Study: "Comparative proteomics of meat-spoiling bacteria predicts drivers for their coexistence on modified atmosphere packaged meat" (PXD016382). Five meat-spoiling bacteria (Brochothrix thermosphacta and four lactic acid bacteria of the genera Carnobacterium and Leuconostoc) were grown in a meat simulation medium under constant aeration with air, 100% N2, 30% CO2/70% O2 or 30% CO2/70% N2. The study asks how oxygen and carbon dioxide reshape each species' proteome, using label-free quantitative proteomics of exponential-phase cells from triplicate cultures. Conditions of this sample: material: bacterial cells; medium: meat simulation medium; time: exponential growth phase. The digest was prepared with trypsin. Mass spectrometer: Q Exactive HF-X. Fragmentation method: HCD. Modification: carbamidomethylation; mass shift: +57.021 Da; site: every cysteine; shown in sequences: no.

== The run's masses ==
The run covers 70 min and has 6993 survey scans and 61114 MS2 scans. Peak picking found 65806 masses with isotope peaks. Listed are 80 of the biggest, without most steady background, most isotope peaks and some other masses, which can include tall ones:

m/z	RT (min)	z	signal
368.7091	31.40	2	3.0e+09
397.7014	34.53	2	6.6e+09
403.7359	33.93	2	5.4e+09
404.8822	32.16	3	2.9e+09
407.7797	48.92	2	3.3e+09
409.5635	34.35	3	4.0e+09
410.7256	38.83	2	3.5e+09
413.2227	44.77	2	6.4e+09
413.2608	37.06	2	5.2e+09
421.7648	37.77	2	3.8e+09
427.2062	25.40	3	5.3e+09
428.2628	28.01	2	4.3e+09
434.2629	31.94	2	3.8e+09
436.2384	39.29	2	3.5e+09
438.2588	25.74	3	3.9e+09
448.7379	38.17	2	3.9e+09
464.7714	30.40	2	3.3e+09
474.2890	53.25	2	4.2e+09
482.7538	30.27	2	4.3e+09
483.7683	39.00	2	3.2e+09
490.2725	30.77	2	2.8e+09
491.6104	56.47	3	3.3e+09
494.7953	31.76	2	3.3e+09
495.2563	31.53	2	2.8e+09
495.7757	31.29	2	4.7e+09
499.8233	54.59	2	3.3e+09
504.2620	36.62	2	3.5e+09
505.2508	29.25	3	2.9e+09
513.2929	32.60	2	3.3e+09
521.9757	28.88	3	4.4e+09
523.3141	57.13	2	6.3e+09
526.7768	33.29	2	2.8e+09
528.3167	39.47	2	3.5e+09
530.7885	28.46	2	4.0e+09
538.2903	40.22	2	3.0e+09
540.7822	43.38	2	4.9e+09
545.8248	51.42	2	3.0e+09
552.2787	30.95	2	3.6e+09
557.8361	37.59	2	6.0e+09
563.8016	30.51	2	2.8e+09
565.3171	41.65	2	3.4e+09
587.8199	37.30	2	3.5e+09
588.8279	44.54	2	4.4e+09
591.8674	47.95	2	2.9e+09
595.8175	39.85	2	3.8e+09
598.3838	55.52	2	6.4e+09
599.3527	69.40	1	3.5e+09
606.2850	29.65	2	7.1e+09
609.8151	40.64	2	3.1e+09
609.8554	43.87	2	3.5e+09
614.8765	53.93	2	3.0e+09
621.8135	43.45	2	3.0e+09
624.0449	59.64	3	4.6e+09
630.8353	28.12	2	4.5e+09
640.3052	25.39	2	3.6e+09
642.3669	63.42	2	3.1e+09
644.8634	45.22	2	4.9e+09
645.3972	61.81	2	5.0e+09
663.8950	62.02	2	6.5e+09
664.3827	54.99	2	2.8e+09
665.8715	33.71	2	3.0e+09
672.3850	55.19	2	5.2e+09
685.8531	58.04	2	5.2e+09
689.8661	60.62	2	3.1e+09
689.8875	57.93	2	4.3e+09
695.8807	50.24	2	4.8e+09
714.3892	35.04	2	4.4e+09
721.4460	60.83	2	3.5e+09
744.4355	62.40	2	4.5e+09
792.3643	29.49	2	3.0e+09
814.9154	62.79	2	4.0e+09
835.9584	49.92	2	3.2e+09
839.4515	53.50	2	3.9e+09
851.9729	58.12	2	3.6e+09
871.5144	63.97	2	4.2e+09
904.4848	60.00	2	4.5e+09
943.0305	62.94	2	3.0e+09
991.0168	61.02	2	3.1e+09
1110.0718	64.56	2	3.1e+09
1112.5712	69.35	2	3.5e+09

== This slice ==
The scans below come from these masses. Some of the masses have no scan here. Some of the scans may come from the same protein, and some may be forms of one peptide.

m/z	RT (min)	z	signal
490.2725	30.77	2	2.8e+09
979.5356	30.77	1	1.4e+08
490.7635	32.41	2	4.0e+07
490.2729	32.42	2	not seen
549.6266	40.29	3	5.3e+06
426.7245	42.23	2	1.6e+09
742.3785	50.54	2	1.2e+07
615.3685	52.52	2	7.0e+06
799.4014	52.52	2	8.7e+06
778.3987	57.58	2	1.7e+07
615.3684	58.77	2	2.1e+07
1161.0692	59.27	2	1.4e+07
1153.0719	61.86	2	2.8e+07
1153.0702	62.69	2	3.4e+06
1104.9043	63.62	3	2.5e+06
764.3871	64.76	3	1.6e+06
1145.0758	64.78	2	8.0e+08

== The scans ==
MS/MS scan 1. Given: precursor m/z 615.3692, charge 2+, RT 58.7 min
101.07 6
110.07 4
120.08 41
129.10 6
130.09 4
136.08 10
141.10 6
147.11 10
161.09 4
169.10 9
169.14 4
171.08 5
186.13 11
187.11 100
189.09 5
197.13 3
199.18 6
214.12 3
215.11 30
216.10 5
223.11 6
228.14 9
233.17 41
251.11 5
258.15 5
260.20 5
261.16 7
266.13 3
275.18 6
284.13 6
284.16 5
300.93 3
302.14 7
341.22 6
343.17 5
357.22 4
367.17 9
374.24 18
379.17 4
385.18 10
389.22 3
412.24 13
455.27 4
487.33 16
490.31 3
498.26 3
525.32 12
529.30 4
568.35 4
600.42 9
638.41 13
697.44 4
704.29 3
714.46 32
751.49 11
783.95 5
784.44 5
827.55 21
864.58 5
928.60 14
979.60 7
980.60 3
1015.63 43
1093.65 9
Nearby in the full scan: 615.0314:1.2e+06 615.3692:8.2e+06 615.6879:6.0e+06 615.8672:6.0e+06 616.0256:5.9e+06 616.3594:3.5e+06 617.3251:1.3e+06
Fragment assignments: 147.11 (y(1) +K) | 260.20 (y(2) +I) | 374.24 (y(3) +N) | 487.33 (y(4) +L) | 600.42 (y(5) +L) | 714.46 (y(6) +N) | 827.55 (y(7) +I) | 928.60 (y(8) +T) | 1015.63 (y(9) +S) | 215.11 (b(2) +N(deam)V) | 302.14 (b(3) +S) | 129.10 (y(1)-H2O) | 130.09 (y(1)-NH3) | 357.22 (y(3)-NH3) | 697.44 (y(6)-NH3) | 284.13 (b(3)-H2O) | 385.18 (b(4)-H2O) | 498.26 (b(5)-H2O) | 187.11 (a(2)) | 161.09 (int ST-CO) | 171.08 (int ST-H2O) | 189.09 (int ST) | 228.14 (int IN) | 341.22 (int INL) | 455.27 (int NLLN)
Proposed peptide: N(deam)VSTINLLNIK
Match probability: 0.98

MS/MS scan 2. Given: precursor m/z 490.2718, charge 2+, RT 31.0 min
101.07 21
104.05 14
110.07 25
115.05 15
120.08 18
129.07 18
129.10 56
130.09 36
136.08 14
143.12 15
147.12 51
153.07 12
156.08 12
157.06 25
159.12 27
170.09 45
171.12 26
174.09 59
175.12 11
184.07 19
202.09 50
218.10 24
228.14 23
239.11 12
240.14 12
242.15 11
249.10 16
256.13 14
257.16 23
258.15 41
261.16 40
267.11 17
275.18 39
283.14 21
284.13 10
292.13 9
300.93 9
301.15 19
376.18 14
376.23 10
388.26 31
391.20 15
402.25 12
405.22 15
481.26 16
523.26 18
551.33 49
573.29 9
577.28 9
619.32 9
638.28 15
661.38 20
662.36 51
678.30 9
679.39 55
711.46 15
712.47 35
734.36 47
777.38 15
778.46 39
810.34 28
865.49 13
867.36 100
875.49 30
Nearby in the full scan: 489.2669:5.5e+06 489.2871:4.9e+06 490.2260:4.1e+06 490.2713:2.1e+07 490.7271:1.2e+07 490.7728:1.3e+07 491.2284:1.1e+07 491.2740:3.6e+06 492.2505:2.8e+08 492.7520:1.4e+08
Fragment assignments: 147.12 (y(1) +K) | 275.18 (y(2) +Q) | 388.26 (y(3) +L) | 551.33 (y(4) +Y) | 679.39 (y(5) +Q) | 778.46 (y(6) +V) | 865.49 (y(7) +S) | 202.09 (b(2) +NS) | 301.15 (b(3) +V) | 129.10 (y(1)-H2O) | 130.09 (y(1)-NH3) | 257.16 (y(2)-H2O) | 258.15 (y(2)-NH3) | 662.36 (y(5)-NH3) | 184.07 (b(2)-H2O) | 283.14 (b(3)-H2O) | 284.13 (b(3)-NH3) | 174.09 (a(2)) | 391.20 (int VQY) | 405.22 (int QYL) | 101.07 (imm(Q)) | 136.08 (imm(Y))
Proposed peptide: NSVQYLQK
Match probability: 0.99
Another precursor seems to contribute: LGGDDFDNK/2 at m/z 490.73, with 171.12 (b(2)) | 228.14 (b(3)) | 261.16 (y(2)) | 523.26 (y(4)) | 638.28 (y(5)) | 810.34 (y(7)) | 867.36 (y(8))

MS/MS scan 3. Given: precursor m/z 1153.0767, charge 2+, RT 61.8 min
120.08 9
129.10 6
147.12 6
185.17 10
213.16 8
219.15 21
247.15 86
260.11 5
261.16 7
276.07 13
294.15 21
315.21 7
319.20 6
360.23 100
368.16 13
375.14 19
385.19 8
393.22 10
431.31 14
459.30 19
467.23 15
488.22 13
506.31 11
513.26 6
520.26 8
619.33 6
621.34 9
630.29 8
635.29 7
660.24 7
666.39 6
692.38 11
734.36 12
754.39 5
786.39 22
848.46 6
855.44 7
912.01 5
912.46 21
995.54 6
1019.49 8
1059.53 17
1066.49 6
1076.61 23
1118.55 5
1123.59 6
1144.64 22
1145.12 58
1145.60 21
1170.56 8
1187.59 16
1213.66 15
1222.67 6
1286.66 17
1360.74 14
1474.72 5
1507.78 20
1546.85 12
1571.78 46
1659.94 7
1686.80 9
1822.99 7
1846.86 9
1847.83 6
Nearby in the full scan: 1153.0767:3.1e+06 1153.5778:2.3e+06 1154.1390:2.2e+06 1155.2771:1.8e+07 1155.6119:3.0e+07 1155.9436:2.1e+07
Fragment assignments: 147.12 (y(1) +K) | 294.15 (y(2) +M(ox)) | 393.22 (y(3) +V) | 506.31 (y(4) +L) | 621.34 (y(5) +D) | 692.38 (y(6) +A) | 855.44 (y(7) +Y) | 912.46 (y(8) +G) | 1059.53 (y(9) +F) | 1187.59 (y(10) +Q) | 1286.66 (y(11) +V) | 1474.72 (y(13) +GM) | 1571.78 (y(14) +P) | 786.39 (y(14) 2+) | 1686.80 (y(15) +D) | 1846.86 (y(16) +C) | 247.15 (b(2) +VF) | 360.23 (b(3) +L) | 459.30 (b(4) +V) | 619.33 (b(5) +C) | 734.36 (b(6) +D) | 1019.49 (b(9) +PGM) | 1118.55 (b(10) +V) | 129.10 (y(1)-H2O) | 848.46 (y(8)-CH4SO) | 995.54 (y(9)-CH4SO) | 1123.59 (y(10)-CH4SO) | 1170.56 (y(10)-NH3) | 1222.67 (y(11)-CH4SO) | 1507.78 (y(14)-CH4SO) | 754.39 (y(14)-CH4SO 2+) | 219.15 (a(2)) | 431.31 (a(4)) | 185.17 (int LV-CO) | 213.16 (int LV) | 260.11 (int VC) | 261.16 (int FL) | 276.07 (int CD) | 375.14 (int VCD) | 385.19 (int PGMV) | 488.22 (int LVCD) | 513.26 (int PGMVQ) | 520.26 (int FLVC) | 120.08 (imm(F))
Proposed peptide: VFLVCDPGMVQFGYADLVM(ox)K
Match probability: 0.99

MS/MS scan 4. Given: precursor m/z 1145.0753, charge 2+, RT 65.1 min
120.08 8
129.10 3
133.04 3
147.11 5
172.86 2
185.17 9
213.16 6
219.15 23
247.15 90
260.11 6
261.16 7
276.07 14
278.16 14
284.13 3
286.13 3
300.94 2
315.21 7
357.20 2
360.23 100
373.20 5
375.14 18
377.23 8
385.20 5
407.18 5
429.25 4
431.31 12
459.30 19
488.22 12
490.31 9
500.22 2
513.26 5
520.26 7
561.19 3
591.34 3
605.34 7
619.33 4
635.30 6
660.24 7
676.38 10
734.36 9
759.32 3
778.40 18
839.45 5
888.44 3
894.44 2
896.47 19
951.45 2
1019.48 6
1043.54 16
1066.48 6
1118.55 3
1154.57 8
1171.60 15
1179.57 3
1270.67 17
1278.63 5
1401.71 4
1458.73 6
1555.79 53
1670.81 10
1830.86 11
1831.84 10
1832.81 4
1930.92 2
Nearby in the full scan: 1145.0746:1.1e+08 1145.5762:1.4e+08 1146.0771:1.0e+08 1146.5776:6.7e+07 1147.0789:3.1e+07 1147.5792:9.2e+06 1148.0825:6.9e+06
Against scan 3, the neutral mass is about 16.00 Da lighter. Recurring here: that scan's b(2), b(3), b(4), b(5), b(6), b(9), b(10) and y(1). Moved by the same mass: that scan's y(2) to 278.16, y(3) to 377.23, y(4) to 490.31, y(5) to 605.34, y(6) to 676.38.
Fragment assignments: 147.11 (y(1) +K) | 278.16 (y(2) +M) | 377.23 (y(3) +V) | 490.31 (y(4) +L) | 605.34 (y(5) +D) | 676.38 (y(6) +A) | 839.45 (y(7) +Y) | 896.47 (y(8) +G) | 1043.54 (y(9) +F) | 1171.60 (y(10) +Q) | 1270.67 (y(11) +V) | 1401.71 (y(12) +M) | 1458.73 (y(13) +G) | 1555.79 (y(14) +P) | 778.40 (y(14) 2+) | 1670.81 (y(15) +D) | 1830.86 (y(16) +C) | 247.15 (b(2) +VF) | 360.23 (b(3) +L) | 459.30 (b(4) +V) | 619.33 (b(5) +C) | 734.36 (b(6) +D) | 888.44 (b(8) +PG) | 1019.48 (b(9) +M) | 1118.55 (b(10) +V) | 129.10 (y(1)-H2O) | 1154.57 (y(10)-NH3) | 219.15 (a(2)) | 431.31 (a(4)) | 591.34 (a(5)) | 185.17 (int LV-CO) | 213.16 (int LV) | 260.11 (int VC) | 261.16 (int FL) | 276.07 (int CD) | 286.13 (int PGM) | 373.20 (int LVC) | 375.14 (int VCD) | 385.20 (int PGMV) | 488.22 (int LVCD) | 513.26 (int PGMVQ) | 520.26 (int FLVC) | 120.08 (imm(F)) | 133.04 (imm(C(cam)))
Proposed peptide: VFLVCDPGMVQFGYADLVMK
Match probability: 0.99

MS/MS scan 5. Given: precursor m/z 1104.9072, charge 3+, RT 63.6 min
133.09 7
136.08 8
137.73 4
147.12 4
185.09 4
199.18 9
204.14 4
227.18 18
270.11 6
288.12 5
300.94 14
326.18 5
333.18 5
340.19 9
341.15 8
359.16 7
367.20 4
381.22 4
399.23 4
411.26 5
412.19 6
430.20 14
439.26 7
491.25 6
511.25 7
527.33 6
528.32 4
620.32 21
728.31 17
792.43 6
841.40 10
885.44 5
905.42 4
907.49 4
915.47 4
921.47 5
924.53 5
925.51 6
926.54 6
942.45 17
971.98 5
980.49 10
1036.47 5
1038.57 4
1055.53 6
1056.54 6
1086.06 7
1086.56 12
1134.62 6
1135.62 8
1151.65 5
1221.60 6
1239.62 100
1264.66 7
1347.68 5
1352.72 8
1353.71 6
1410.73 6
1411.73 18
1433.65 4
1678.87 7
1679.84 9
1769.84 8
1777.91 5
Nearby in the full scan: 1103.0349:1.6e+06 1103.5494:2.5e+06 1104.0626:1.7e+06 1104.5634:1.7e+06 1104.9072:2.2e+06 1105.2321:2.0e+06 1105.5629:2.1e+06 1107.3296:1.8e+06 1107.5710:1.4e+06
Fragment assignments: 147.12 (y(1) +K) | 204.14 (y(2) +G) | 367.20 (y(3) +Y) | 511.25 (y(5) +GS) | 728.31 (y(7) +GC) | 841.40 (y(8) +L) | 942.45 (y(9) +T) | 1055.53 (y(10) +L) | 1239.62 (y(12) +PS) | 620.32 (y(12) 2+) | 1352.72 (y(13) +I) | 227.18 (b(2) +IL) | 527.33 (b(5) +VNS) | 924.53 (b(9)) | 1038.57 (b(11) +GG) | 1151.65 (b(12) +I) | 1221.60 (y(12)-H2O) | 1134.62 (b(12)-NH3) | 199.18 (a(2)) | 185.09 (int SP) | 399.23 (int IGDL) | 411.26 (int IPSL) | 136.08 (imm(Y)) | 1056.54 (y(10) M+1) | 1135.62 (b(12)-NH3 M+1)
Proposed peptide: ILVNSPTAQGGIGDLYNNMIPSLTLGCGSYGK picked at isotope +2
Match probability: 0.75
Runners-up: ILVNSPTAQGGIGDLYN(deam)NMIPSLTLGCGSYGK picked at isotope +1, probability 0.05
A deamidated peptide is hard to tell from a heavier isotope of the unmodified one.

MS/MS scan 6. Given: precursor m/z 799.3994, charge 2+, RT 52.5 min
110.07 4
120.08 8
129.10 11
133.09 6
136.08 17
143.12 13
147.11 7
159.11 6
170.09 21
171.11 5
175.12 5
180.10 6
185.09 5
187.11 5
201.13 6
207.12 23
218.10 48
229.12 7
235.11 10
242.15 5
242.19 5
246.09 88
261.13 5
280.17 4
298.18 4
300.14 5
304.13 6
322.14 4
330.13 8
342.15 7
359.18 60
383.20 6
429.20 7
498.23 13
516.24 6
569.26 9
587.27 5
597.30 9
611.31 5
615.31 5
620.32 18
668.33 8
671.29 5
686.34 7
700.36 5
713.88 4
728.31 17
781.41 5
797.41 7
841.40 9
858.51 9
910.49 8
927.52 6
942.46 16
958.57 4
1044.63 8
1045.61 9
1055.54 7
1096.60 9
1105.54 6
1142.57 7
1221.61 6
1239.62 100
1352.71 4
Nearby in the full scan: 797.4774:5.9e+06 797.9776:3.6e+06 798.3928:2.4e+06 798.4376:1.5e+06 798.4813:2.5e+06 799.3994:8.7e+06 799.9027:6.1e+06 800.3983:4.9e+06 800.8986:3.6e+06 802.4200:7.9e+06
Fragment assignments: 147.11 (y(1) +K) | 671.29 (y(6)) | 728.31 (y(7) +G) | 841.40 (y(8) +L) | 942.46 (y(9) +T) | 1055.54 (y(10) +L) | 1142.57 (y(11) +S) | 1239.62 (y(12) +P) | 620.32 (y(12) 2+) | 1352.71 (y(13) +I) | 246.09 (b(2) +NM) | 359.18 (b(3) +I) | 129.10 (y(1)-H2O) | 187.11 (y(2)-NH3) | 1221.61 (y(12)-H2O) | 611.31 (y(12)-H2O 2+) | 342.15 (b(3)-NH3) | 910.49 (b(9)-NH3) | 218.10 (a(2)) | 143.12 (int LG-CO) | 171.11 (int LG) | 185.09 (int PS) | 201.13 (int SL) | 280.17 (int IPS-H2O) | 298.18 (int IPS) | 136.08 (imm(Y))
Proposed peptide: NMIPSLTLGCGSYGK
Match probability: 0.99

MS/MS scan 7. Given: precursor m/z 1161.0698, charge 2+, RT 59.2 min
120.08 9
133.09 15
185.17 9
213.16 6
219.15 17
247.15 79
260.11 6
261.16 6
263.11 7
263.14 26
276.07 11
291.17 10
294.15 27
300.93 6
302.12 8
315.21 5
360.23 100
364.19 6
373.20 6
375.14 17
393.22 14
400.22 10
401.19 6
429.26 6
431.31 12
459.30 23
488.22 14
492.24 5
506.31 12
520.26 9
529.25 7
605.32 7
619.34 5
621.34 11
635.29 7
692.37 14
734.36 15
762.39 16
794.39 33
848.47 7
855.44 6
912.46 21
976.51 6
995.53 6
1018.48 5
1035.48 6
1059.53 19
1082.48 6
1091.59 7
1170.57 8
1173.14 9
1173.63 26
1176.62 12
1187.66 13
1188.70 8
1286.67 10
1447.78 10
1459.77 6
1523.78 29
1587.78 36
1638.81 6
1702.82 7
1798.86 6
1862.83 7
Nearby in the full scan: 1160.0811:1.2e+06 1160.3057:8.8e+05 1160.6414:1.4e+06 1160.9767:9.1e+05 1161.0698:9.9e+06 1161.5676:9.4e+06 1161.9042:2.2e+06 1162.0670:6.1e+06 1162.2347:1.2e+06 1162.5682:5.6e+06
Against scan 3, this peptide measures about 15.99 Da heavier. The peaks in common include that scan's y(3), y(4), y(5), y(6), y(7), y(8), y(9) and y(11). Moved by the same mass, divided by the ion's charge: that scan's b(9) to 1035.48, y(14) to 1587.78, y(14) 2+ to 794.39, y(15) to 1702.82, y(16) to 1862.83.
Fragment assignments: 294.15 (y(2) +M(ox)K) | 393.22 (y(3) +V) | 506.31 (y(4) +L) | 621.34 (y(5) +D) | 692.37 (y(6) +A) | 855.44 (y(7) +Y) | 912.46 (y(8) +G) | 1059.53 (y(9) +F) | 1286.67 (y(11) +VQ) | 1587.78 (y(14) +PGM(ox)) | 794.39 (y(14) 2+) | 1702.82 (y(15) +D) | 1862.83 (y(16) +C) | 247.15 (b(2) +VF) | 360.23 (b(3) +L) | 459.30 (b(4) +V) | 619.34 (b(5) +C) | 734.36 (b(6) +D) | 1035.48 (b(9) +PGM(ox)) | 848.47 (y(8)-CH4SO) | 995.53 (y(9)-CH4SO) | 1170.57 (y(10)-NH3) | 1523.78 (y(14)-CH4SO) | 762.39 (y(14)-CH4SO 2+) | 1638.81 (y(15)-CH4SO) | 219.15 (a(2)) | 431.31 (a(4)) | 185.17 (int LV-CO) | 213.16 (int LV) | 260.11 (int VC) | 261.16 (int FL) | 276.07 (int CD) | 302.12 (int PGM(ox)) | 373.20 (int LVC) | 375.14 (int VCD) | 488.22 (int LVCD) | 520.26 (int FLVC) | 529.25 (int PGM(ox)VQ) | 120.08 (imm(F))
Proposed peptide: VFLVCDPGM(ox)VQFGYADLVM(ox)K
Match probability: 0.98

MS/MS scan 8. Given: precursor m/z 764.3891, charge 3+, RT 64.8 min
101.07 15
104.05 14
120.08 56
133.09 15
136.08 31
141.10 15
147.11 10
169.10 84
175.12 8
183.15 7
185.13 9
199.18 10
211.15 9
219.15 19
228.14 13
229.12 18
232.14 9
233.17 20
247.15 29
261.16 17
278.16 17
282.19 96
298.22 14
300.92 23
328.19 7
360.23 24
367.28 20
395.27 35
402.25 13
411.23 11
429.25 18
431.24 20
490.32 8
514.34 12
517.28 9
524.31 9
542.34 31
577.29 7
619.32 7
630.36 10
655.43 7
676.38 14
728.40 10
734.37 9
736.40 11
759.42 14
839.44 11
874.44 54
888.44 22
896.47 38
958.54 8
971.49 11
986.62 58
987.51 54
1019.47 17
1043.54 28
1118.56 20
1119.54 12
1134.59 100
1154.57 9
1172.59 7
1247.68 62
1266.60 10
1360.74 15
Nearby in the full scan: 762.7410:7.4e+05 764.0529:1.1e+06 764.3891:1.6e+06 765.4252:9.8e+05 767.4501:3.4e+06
Fragment assignments: 147.11 (y(1) +K) | 278.16 (y(2) +M) | 490.32 (y(4) +LV) | 676.38 (y(6) +AD) | 839.44 (y(7) +Y) | 896.47 (y(8) +G) | 1043.54 (y(9) +F) | 247.15 (b(2) +VF) | 360.23 (b(3) +L) | 734.37 (b(6) +VCD) | 888.44 (b(8) +PG) | 1019.47 (b(9) +M) | 1118.56 (b(10) +V) | 1154.57 (y(10)-NH3) | 577.29 (y(10)-H2O 2+) | 219.15 (a(2)) | 328.19 (int DLV) | 101.07 (imm(Q)) | 104.05 (imm(M)) | 120.08 (imm(F)) | 136.08 (imm(Y))
Proposed peptide: VFLVCDPGMVQFGYADLVMK picked at isotope +2
Match probability: 0.95

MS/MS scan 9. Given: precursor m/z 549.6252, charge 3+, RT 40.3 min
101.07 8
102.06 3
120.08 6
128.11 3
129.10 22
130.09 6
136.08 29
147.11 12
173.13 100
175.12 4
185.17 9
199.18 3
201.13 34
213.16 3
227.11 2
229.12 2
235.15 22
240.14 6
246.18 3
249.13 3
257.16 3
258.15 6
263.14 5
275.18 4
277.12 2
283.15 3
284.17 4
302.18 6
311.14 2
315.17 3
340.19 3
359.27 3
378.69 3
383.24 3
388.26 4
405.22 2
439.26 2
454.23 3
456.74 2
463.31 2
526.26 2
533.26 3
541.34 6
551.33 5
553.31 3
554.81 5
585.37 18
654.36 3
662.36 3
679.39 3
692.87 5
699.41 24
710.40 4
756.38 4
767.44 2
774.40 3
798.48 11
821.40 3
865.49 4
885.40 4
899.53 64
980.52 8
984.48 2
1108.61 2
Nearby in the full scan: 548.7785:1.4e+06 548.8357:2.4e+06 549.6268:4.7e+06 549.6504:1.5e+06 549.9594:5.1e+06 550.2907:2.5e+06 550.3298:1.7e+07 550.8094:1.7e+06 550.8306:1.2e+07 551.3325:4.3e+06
Compared with scan 2, this peptide measures about 667.32 Da heavier. The peaks in common include that scan's y(1), y(2), y(3), y(4), y(5) and y(7).
Fragment assignments: 147.11 (y(1) +K) | 275.18 (y(2) +Q) | 388.26 (y(3) +L) | 551.33 (y(4) +Y) | 679.39 (y(5) +Q) | 865.49 (y(7) +SV) | 980.52 (y(8) +N(deam)) | 1108.61 (y(9) +K) | 554.81 (y(9) 2+) | 692.87 (y(11) 2+ +FE) | 774.40 (y(12) 2+ +Y) | 263.14 (b(2) +VY) | 129.10 (y(1)-H2O) | 130.09 (y(1)-NH3) | 257.16 (y(2)-H2O) | 258.15 (y(2)-NH3) | 662.36 (y(5)-NH3) | 235.15 (a(2)) | 315.17 (int SVQ) | 405.22 (int FEK) | 101.07 (imm(Q)) | 102.06 (imm(E)) | 120.08 (imm(F)) | 136.08 (imm(Y))
Proposed peptide: VYFEKN(deam)SVQYLQK
Match probability: 0.99

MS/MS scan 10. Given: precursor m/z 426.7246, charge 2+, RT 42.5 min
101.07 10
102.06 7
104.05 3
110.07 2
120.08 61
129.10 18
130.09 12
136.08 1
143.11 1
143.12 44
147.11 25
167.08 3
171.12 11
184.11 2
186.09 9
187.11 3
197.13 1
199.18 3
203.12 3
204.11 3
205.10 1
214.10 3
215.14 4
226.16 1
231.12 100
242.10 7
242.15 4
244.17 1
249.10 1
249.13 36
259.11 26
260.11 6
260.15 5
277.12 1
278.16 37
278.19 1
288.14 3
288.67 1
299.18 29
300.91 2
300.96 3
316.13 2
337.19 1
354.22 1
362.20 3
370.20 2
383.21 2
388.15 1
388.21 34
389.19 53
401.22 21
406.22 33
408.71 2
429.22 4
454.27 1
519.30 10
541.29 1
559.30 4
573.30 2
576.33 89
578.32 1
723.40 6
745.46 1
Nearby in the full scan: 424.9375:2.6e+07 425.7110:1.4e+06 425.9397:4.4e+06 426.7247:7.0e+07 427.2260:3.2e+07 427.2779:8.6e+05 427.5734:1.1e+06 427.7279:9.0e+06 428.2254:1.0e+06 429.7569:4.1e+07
Fragment assignments: 147.11 (y(1) +K) | 278.16 (y(2) +M) | 406.22 (y(3) +Q) | 519.30 (y(4) +I) | 576.33 (y(5) +G) | 288.67 (y(5) 2+) | 723.40 (y(6) +F) | 362.20 (y(6) 2+) | 277.12 (b(2) +EF) | 129.10 (y(1)-H2O) | 130.09 (y(1)-NH3) | 260.15 (y(2)-H2O) | 388.21 (y(3)-H2O) | 389.19 (y(3)-NH3) | 559.30 (y(5)-NH3) | 259.11 (b(2)-H2O) | 316.13 (b(3)-H2O) | 429.22 (b(4)-H2O) | 102.06 (a(1)) | 249.13 (a(2)) | 143.12 (int GI-CO) | 171.12 (int GI) | 205.10 (int FG) | 242.15 (int IQ) | 260.11 (int QM) | 299.18 (int GIQ) | 101.07 (imm(Q)) | 104.05 (imm(M)) | 120.08 (imm(F))
Proposed peptide: EFGIQMK
Match probability: 0.99

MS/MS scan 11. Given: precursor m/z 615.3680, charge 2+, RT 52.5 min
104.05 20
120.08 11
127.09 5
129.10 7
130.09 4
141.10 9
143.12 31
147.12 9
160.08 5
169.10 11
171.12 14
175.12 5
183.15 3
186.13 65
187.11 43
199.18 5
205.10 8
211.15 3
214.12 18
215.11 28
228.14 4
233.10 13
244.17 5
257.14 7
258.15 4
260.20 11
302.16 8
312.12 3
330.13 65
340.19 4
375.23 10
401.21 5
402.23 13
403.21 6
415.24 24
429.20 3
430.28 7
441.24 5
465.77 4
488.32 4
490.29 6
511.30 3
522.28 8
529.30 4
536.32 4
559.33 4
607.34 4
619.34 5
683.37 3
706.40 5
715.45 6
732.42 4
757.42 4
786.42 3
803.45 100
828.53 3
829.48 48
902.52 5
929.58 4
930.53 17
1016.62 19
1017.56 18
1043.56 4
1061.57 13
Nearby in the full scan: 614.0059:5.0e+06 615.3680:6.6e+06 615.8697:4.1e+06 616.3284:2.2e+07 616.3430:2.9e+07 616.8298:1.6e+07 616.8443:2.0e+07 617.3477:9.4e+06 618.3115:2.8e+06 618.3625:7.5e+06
Fragment assignments: 147.12 (y(1) +K) | 260.20 (y(2) +I) | 375.23 (y(3) +N(deam)) | 488.32 (y(4) +L) | 715.45 (y(6) +NL) | 828.53 (y(7) +I) | 929.58 (y(8) +T) | 1016.62 (y(9) +S) | 214.12 (b(2) +NV) | 129.10 (y(1)-H2O) | 130.09 (y(1)-NH3) | 186.13 (a(2))
Proposed peptide: NVSTINLLN(deam)IK
Match probability: 0.95

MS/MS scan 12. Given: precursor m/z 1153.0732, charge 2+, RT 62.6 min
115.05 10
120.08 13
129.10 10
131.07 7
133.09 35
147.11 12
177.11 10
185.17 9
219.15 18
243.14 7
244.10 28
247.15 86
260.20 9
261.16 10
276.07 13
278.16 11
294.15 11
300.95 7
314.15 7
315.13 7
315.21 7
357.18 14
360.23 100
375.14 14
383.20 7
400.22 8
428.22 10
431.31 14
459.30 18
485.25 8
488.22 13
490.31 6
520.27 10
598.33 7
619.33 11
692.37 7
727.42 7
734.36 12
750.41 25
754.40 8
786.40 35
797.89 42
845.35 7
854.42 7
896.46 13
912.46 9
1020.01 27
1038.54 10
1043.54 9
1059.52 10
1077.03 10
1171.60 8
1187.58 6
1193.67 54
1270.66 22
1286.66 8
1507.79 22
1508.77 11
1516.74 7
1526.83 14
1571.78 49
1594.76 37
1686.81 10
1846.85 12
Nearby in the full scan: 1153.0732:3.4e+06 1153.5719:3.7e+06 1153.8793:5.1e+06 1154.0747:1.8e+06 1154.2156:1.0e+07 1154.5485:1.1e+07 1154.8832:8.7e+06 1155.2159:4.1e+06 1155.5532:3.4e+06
The same precursor as scan 3. A modification may sit on another residue here, which would move the fragments between the two sites. Recurring here: scan 3's b(4), b(5), b(6), y(1), y(14), y(14) 2+, y(15) and y(16).
Fragment assignments: 147.11 (y(1) +K) | 278.16 (y(2) +M) | 490.31 (y(4) +LV) | 896.46 (y(8)) | 1043.54 (y(9) +F) | 1171.60 (y(10) +Q) | 1270.66 (y(11) +V) | 1571.78 (y(14) +PGM(ox)) | 786.40 (y(14) 2+) | 1686.81 (y(15) +D) | 1846.85 (y(16) +C) | 247.15 (b(2) +VF) | 360.23 (b(3) +L) | 459.30 (b(4) +V) | 619.33 (b(5) +C) | 734.36 (b(6) +D) | 129.10 (y(1)-H2O) | 1507.79 (y(14)-CH4SO) | 754.40 (y(14)-CH4SO 2+) | 219.15 (a(2)) | 431.31 (a(4)) | 261.16 (int FL) | 276.07 (int CD) | 375.14 (int VCD) | 488.22 (int LVCD) | 520.27 (int FLVC) | 120.08 (imm(F))
Proposed peptide: VFLVCDPGM(ox)VQFGYADLVMK
Match probability: 0.98

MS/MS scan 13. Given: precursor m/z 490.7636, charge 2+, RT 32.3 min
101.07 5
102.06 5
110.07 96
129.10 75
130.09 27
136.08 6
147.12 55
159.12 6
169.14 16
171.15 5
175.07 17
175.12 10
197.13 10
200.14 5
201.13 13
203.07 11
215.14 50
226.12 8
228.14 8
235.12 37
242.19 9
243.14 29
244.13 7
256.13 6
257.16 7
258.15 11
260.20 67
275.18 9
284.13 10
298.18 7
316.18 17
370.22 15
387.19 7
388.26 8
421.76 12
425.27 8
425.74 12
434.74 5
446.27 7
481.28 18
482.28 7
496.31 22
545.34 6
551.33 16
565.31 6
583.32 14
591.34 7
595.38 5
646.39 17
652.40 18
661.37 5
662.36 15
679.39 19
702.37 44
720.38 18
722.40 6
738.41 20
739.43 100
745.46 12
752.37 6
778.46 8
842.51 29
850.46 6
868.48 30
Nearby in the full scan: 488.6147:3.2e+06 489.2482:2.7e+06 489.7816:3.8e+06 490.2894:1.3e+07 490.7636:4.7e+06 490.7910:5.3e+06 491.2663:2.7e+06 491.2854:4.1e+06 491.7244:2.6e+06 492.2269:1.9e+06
Relative to scan 2, this peptide measures about 0.98 Da heavier. Shared peaks include scan 2's y(1), y(2), y(3), y(4), y(5) and y(6). Shifted by that mass: that scan's b(2) to 203.07.
Fragment assignments: 147.12 (y(1) +K) | 275.18 (y(2) +Q) | 388.26 (y(3) +L) | 551.33 (y(4) +Y) | 679.39 (y(5) +Q) | 778.46 (y(6) +V) | 203.07 (b(2) +N(deam)S) | 129.10 (y(1)-H2O) | 130.09 (y(1)-NH3) | 257.16 (y(2)-H2O) | 258.15 (y(2)-NH3) | 662.36 (y(5)-NH3) | 284.13 (b(3)-H2O) | 175.07 (a(2)) | 101.07 (imm(Q)) | 136.08 (imm(Y))
Proposed peptide: N(deam)SVQYLQK
Match probability: 0.98

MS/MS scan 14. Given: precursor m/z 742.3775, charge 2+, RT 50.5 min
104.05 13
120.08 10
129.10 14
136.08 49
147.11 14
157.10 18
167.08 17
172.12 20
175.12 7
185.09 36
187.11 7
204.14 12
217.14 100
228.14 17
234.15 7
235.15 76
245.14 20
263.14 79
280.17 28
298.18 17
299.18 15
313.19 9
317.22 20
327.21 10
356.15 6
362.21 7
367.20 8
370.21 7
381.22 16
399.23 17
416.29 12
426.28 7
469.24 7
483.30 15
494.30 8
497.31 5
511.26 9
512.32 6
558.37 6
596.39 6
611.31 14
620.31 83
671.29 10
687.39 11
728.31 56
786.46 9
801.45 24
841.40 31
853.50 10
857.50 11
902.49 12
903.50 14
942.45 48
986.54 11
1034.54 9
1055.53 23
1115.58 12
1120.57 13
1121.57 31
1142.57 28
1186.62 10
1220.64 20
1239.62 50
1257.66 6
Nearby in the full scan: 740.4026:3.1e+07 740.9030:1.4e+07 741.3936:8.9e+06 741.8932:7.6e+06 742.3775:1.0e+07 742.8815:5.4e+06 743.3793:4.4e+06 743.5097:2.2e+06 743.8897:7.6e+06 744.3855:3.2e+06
Against scan 6, the neutral mass is about 114.04 Da lighter. The peaks in common include that scan's y(6), y(7), y(8), y(9), y(10), y(11), y(12) and y(12) 2+. Moved by the same mass: that scan's b(3) to 245.14 (b(2) here).
Fragment assignments: 147.11 (y(1) +K) | 204.14 (y(2) +G) | 367.20 (y(3) +Y) | 511.26 (y(5) +GS) | 671.29 (y(6) +C) | 728.31 (y(7) +G) | 841.40 (y(8) +L) | 942.45 (y(9) +T) | 1055.53 (y(10) +L) | 1142.57 (y(11) +S) | 1239.62 (y(12) +P) | 620.31 (y(12) 2+) | 245.14 (b(2) +MI) | 129.10 (y(1)-H2O) | 187.11 (y(2)-NH3) | 356.15 (y(7)-NH3 2+) | 611.31 (y(12)-H2O 2+) | 217.14 (a(2)) | 157.10 (int PS-CO) | 167.08 (int PS-H2O) | 185.09 (int PS) | 280.17 (int IPS-H2O) | 298.18 (int IPS) | 399.23 (int PSLT) | 104.05 (imm(M)) | 136.08 (imm(Y))
Proposed peptide: MIPSLTLGCGSYGK
Match probability: 0.99

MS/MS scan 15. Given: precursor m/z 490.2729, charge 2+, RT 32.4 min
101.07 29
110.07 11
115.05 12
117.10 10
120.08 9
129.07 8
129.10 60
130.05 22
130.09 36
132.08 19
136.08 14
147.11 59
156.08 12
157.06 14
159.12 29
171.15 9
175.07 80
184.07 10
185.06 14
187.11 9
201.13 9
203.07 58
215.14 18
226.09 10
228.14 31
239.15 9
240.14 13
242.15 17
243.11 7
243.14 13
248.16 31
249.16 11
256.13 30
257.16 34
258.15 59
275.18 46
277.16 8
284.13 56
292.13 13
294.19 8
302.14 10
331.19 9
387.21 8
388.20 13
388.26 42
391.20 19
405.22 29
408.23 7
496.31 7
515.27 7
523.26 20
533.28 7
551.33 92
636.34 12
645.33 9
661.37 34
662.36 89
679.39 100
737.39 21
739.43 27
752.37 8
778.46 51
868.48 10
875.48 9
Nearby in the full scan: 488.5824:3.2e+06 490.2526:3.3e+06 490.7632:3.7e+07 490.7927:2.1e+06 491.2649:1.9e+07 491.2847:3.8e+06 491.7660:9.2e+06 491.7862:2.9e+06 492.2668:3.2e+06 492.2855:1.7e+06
Same precursor as scan 2. Shared peaks include that scan's y(1), y(2), y(3), y(4), y(5) and y(6).
Fragment assignments: 147.11 (y(1) +K) | 275.18 (y(2) +Q) | 388.26 (y(3) +L) | 551.33 (y(4) +Y) | 679.39 (y(5) +Q) | 778.46 (y(6) +V) | 129.10 (y(1)-H2O) | 130.09 (y(1)-NH3) | 257.16 (y(2)-H2O) | 258.15 (y(2)-NH3) | 662.36 (y(5)-NH3) | 184.07 (b(2)-H2O) | 185.06 (b(2)-NH3) | 284.13 (b(3)-NH3) | 159.12 (int SV-CO) | 187.11 (int SV) | 228.14 (int VQ) | 242.15 (int LQ) | 249.16 (int YL-CO) | 277.16 (int YL) | 292.13 (int QY) | 391.20 (int VQY) | 405.22 (int QYL) | 533.28 (int QYLQ) | 101.07 (imm(Q)) | 136.08 (imm(Y))
Proposed peptide: NSVQYLQK
Match probability: 0.99
Another precursor seems to contribute: NQTIDNFK/2 at m/z 490.25, with 243.11 (b(2)) | 294.19 (y(2)) | 408.23 (y(3)) | 523.26 (y(4)) | 636.34 (y(5)) | 737.39 (y(6))

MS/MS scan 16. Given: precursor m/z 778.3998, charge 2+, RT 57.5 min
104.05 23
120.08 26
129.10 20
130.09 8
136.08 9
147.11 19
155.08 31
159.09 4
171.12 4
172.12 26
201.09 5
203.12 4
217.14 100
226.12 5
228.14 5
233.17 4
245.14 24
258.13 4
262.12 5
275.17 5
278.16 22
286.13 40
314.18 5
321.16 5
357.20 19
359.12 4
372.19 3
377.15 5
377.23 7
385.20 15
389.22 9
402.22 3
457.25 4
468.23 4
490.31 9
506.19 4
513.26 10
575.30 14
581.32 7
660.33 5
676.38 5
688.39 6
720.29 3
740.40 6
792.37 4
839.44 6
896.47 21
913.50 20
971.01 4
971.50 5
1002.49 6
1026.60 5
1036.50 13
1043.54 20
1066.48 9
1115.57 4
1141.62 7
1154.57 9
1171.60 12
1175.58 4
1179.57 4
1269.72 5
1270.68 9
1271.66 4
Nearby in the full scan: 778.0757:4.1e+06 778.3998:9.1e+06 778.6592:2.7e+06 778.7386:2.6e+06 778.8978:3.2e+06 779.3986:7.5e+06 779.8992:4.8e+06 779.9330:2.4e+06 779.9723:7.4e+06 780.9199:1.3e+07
Against scan 4, the neutral mass is about 733.35 Da lighter. Shared peaks include that scan's y(2), y(3), y(4), y(6), y(8), y(9), y(10) and y(11). Moved by the same mass: that scan's b(8) to 155.08 (b(2) here), b(9) to 286.13 (b(3) here), b(10) to 385.20 (b(4) here).
Fragment assignments: 147.11 (y(1) +K) | 278.16 (y(2) +M) | 377.23 (y(3) +V) | 490.31 (y(4) +L) | 676.38 (y(6) +AD) | 896.47 (y(8) +GY) | 1043.54 (y(9) +F) | 1171.60 (y(10) +Q) | 1270.68 (y(11) +V) | 155.08 (b(2) +PG) | 286.13 (b(3) +M) | 385.20 (b(4) +V) | 513.26 (b(5) +Q) | 660.33 (b(6) +F) | 1066.48 (b(10)) | 1179.57 (b(11) +L) | 129.10 (y(1)-H2O) | 130.09 (y(1)-NH3) | 1154.57 (y(10)-NH3) | 258.13 (a(3)) | 357.20 (a(4)) | 228.14 (int VQ) | 104.05 (imm(M)) | 120.08 (imm(F)) | 136.08 (imm(Y))
Proposed peptide: PGMVQFGYADLVMK
Match probability: 0.99

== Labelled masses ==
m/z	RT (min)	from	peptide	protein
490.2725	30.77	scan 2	NSVQYLQK	Aldehyde-alcohol dehydrogenase (A0A2R8A1J6)
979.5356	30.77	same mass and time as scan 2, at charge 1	NSVQYLQK	Aldehyde-alcohol dehydrogenase (A0A2R8A1J6)
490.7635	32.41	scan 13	N(deam)SVQYLQK	Aldehyde-alcohol dehydrogenase (A0A2R8A1J6)
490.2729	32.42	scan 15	NSVQYLQK	Aldehyde-alcohol dehydrogenase (A0A2R8A1J6)
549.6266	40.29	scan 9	VYFEKN(deam)SVQYLQK	Aldehyde-alcohol dehydrogenase (A0A2R8A1J6)
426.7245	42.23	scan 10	EFGIQMK	Aldehyde-alcohol dehydrogenase (A0A2R8A1J6)
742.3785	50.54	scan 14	MIPSLTLGCGSYGK	Aldehyde-alcohol dehydrogenase (A0A2R8A1J6)
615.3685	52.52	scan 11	NVSTINLLN(deam)IK	Aldehyde-alcohol dehydrogenase (A0A2R8A1J6)
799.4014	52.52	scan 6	NMIPSLTLGCGSYGK	Aldehyde-alcohol dehydrogenase (A0A2R8A1J6)
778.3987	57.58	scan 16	PGMVQFGYADLVMK	Aldehyde-alcohol dehydrogenase (A0A2R8A1J6)
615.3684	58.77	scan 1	N(deam)VSTINLLNIK	Aldehyde-alcohol dehydrogenase (A0A2R8A1J6)
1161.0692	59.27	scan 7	VFLVCDPGM(ox)VQFGYADLVM(ox)K	Aldehyde-alcohol dehydrogenase (A0A2R8A1J6)
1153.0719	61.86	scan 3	VFLVCDPGMVQFGYADLVM(ox)K	Aldehyde-alcohol dehydrogenase (A0A2R8A1J6)
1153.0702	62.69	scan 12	VFLVCDPGM(ox)VQFGYADLVMK	Aldehyde-alcohol dehydrogenase (A0A2R8A1J6)
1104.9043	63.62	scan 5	ILVNSPTAQGGIGDLYNNMIPSLTLGCGSYGK picked at isotope +2 (uncertain)	Aldehyde-alcohol dehydrogenase (A0A2R8A1J6)
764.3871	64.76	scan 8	VFLVCDPGMVQFGYADLVMK picked at isotope +2	Aldehyde-alcohol dehydrogenase (A0A2R8A1J6)
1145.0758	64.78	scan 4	VFLVCDPGMVQFGYADLVMK	Aldehyde-alcohol dehydrogenase (A0A2R8A1J6)

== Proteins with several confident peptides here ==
- Scans 1, 2, 3, 4, 5, 6, 7, 8, 9, 10, 11, 12, 13, 14, 15 and 16: 9 peptides of Aldehyde-alcohol dehydrogenase (CKN69_12380, A0A2R8A1J6). These scans cover residues 394-400, 404-435, 441-451, 469-481 and 488-507 of its 867 residues.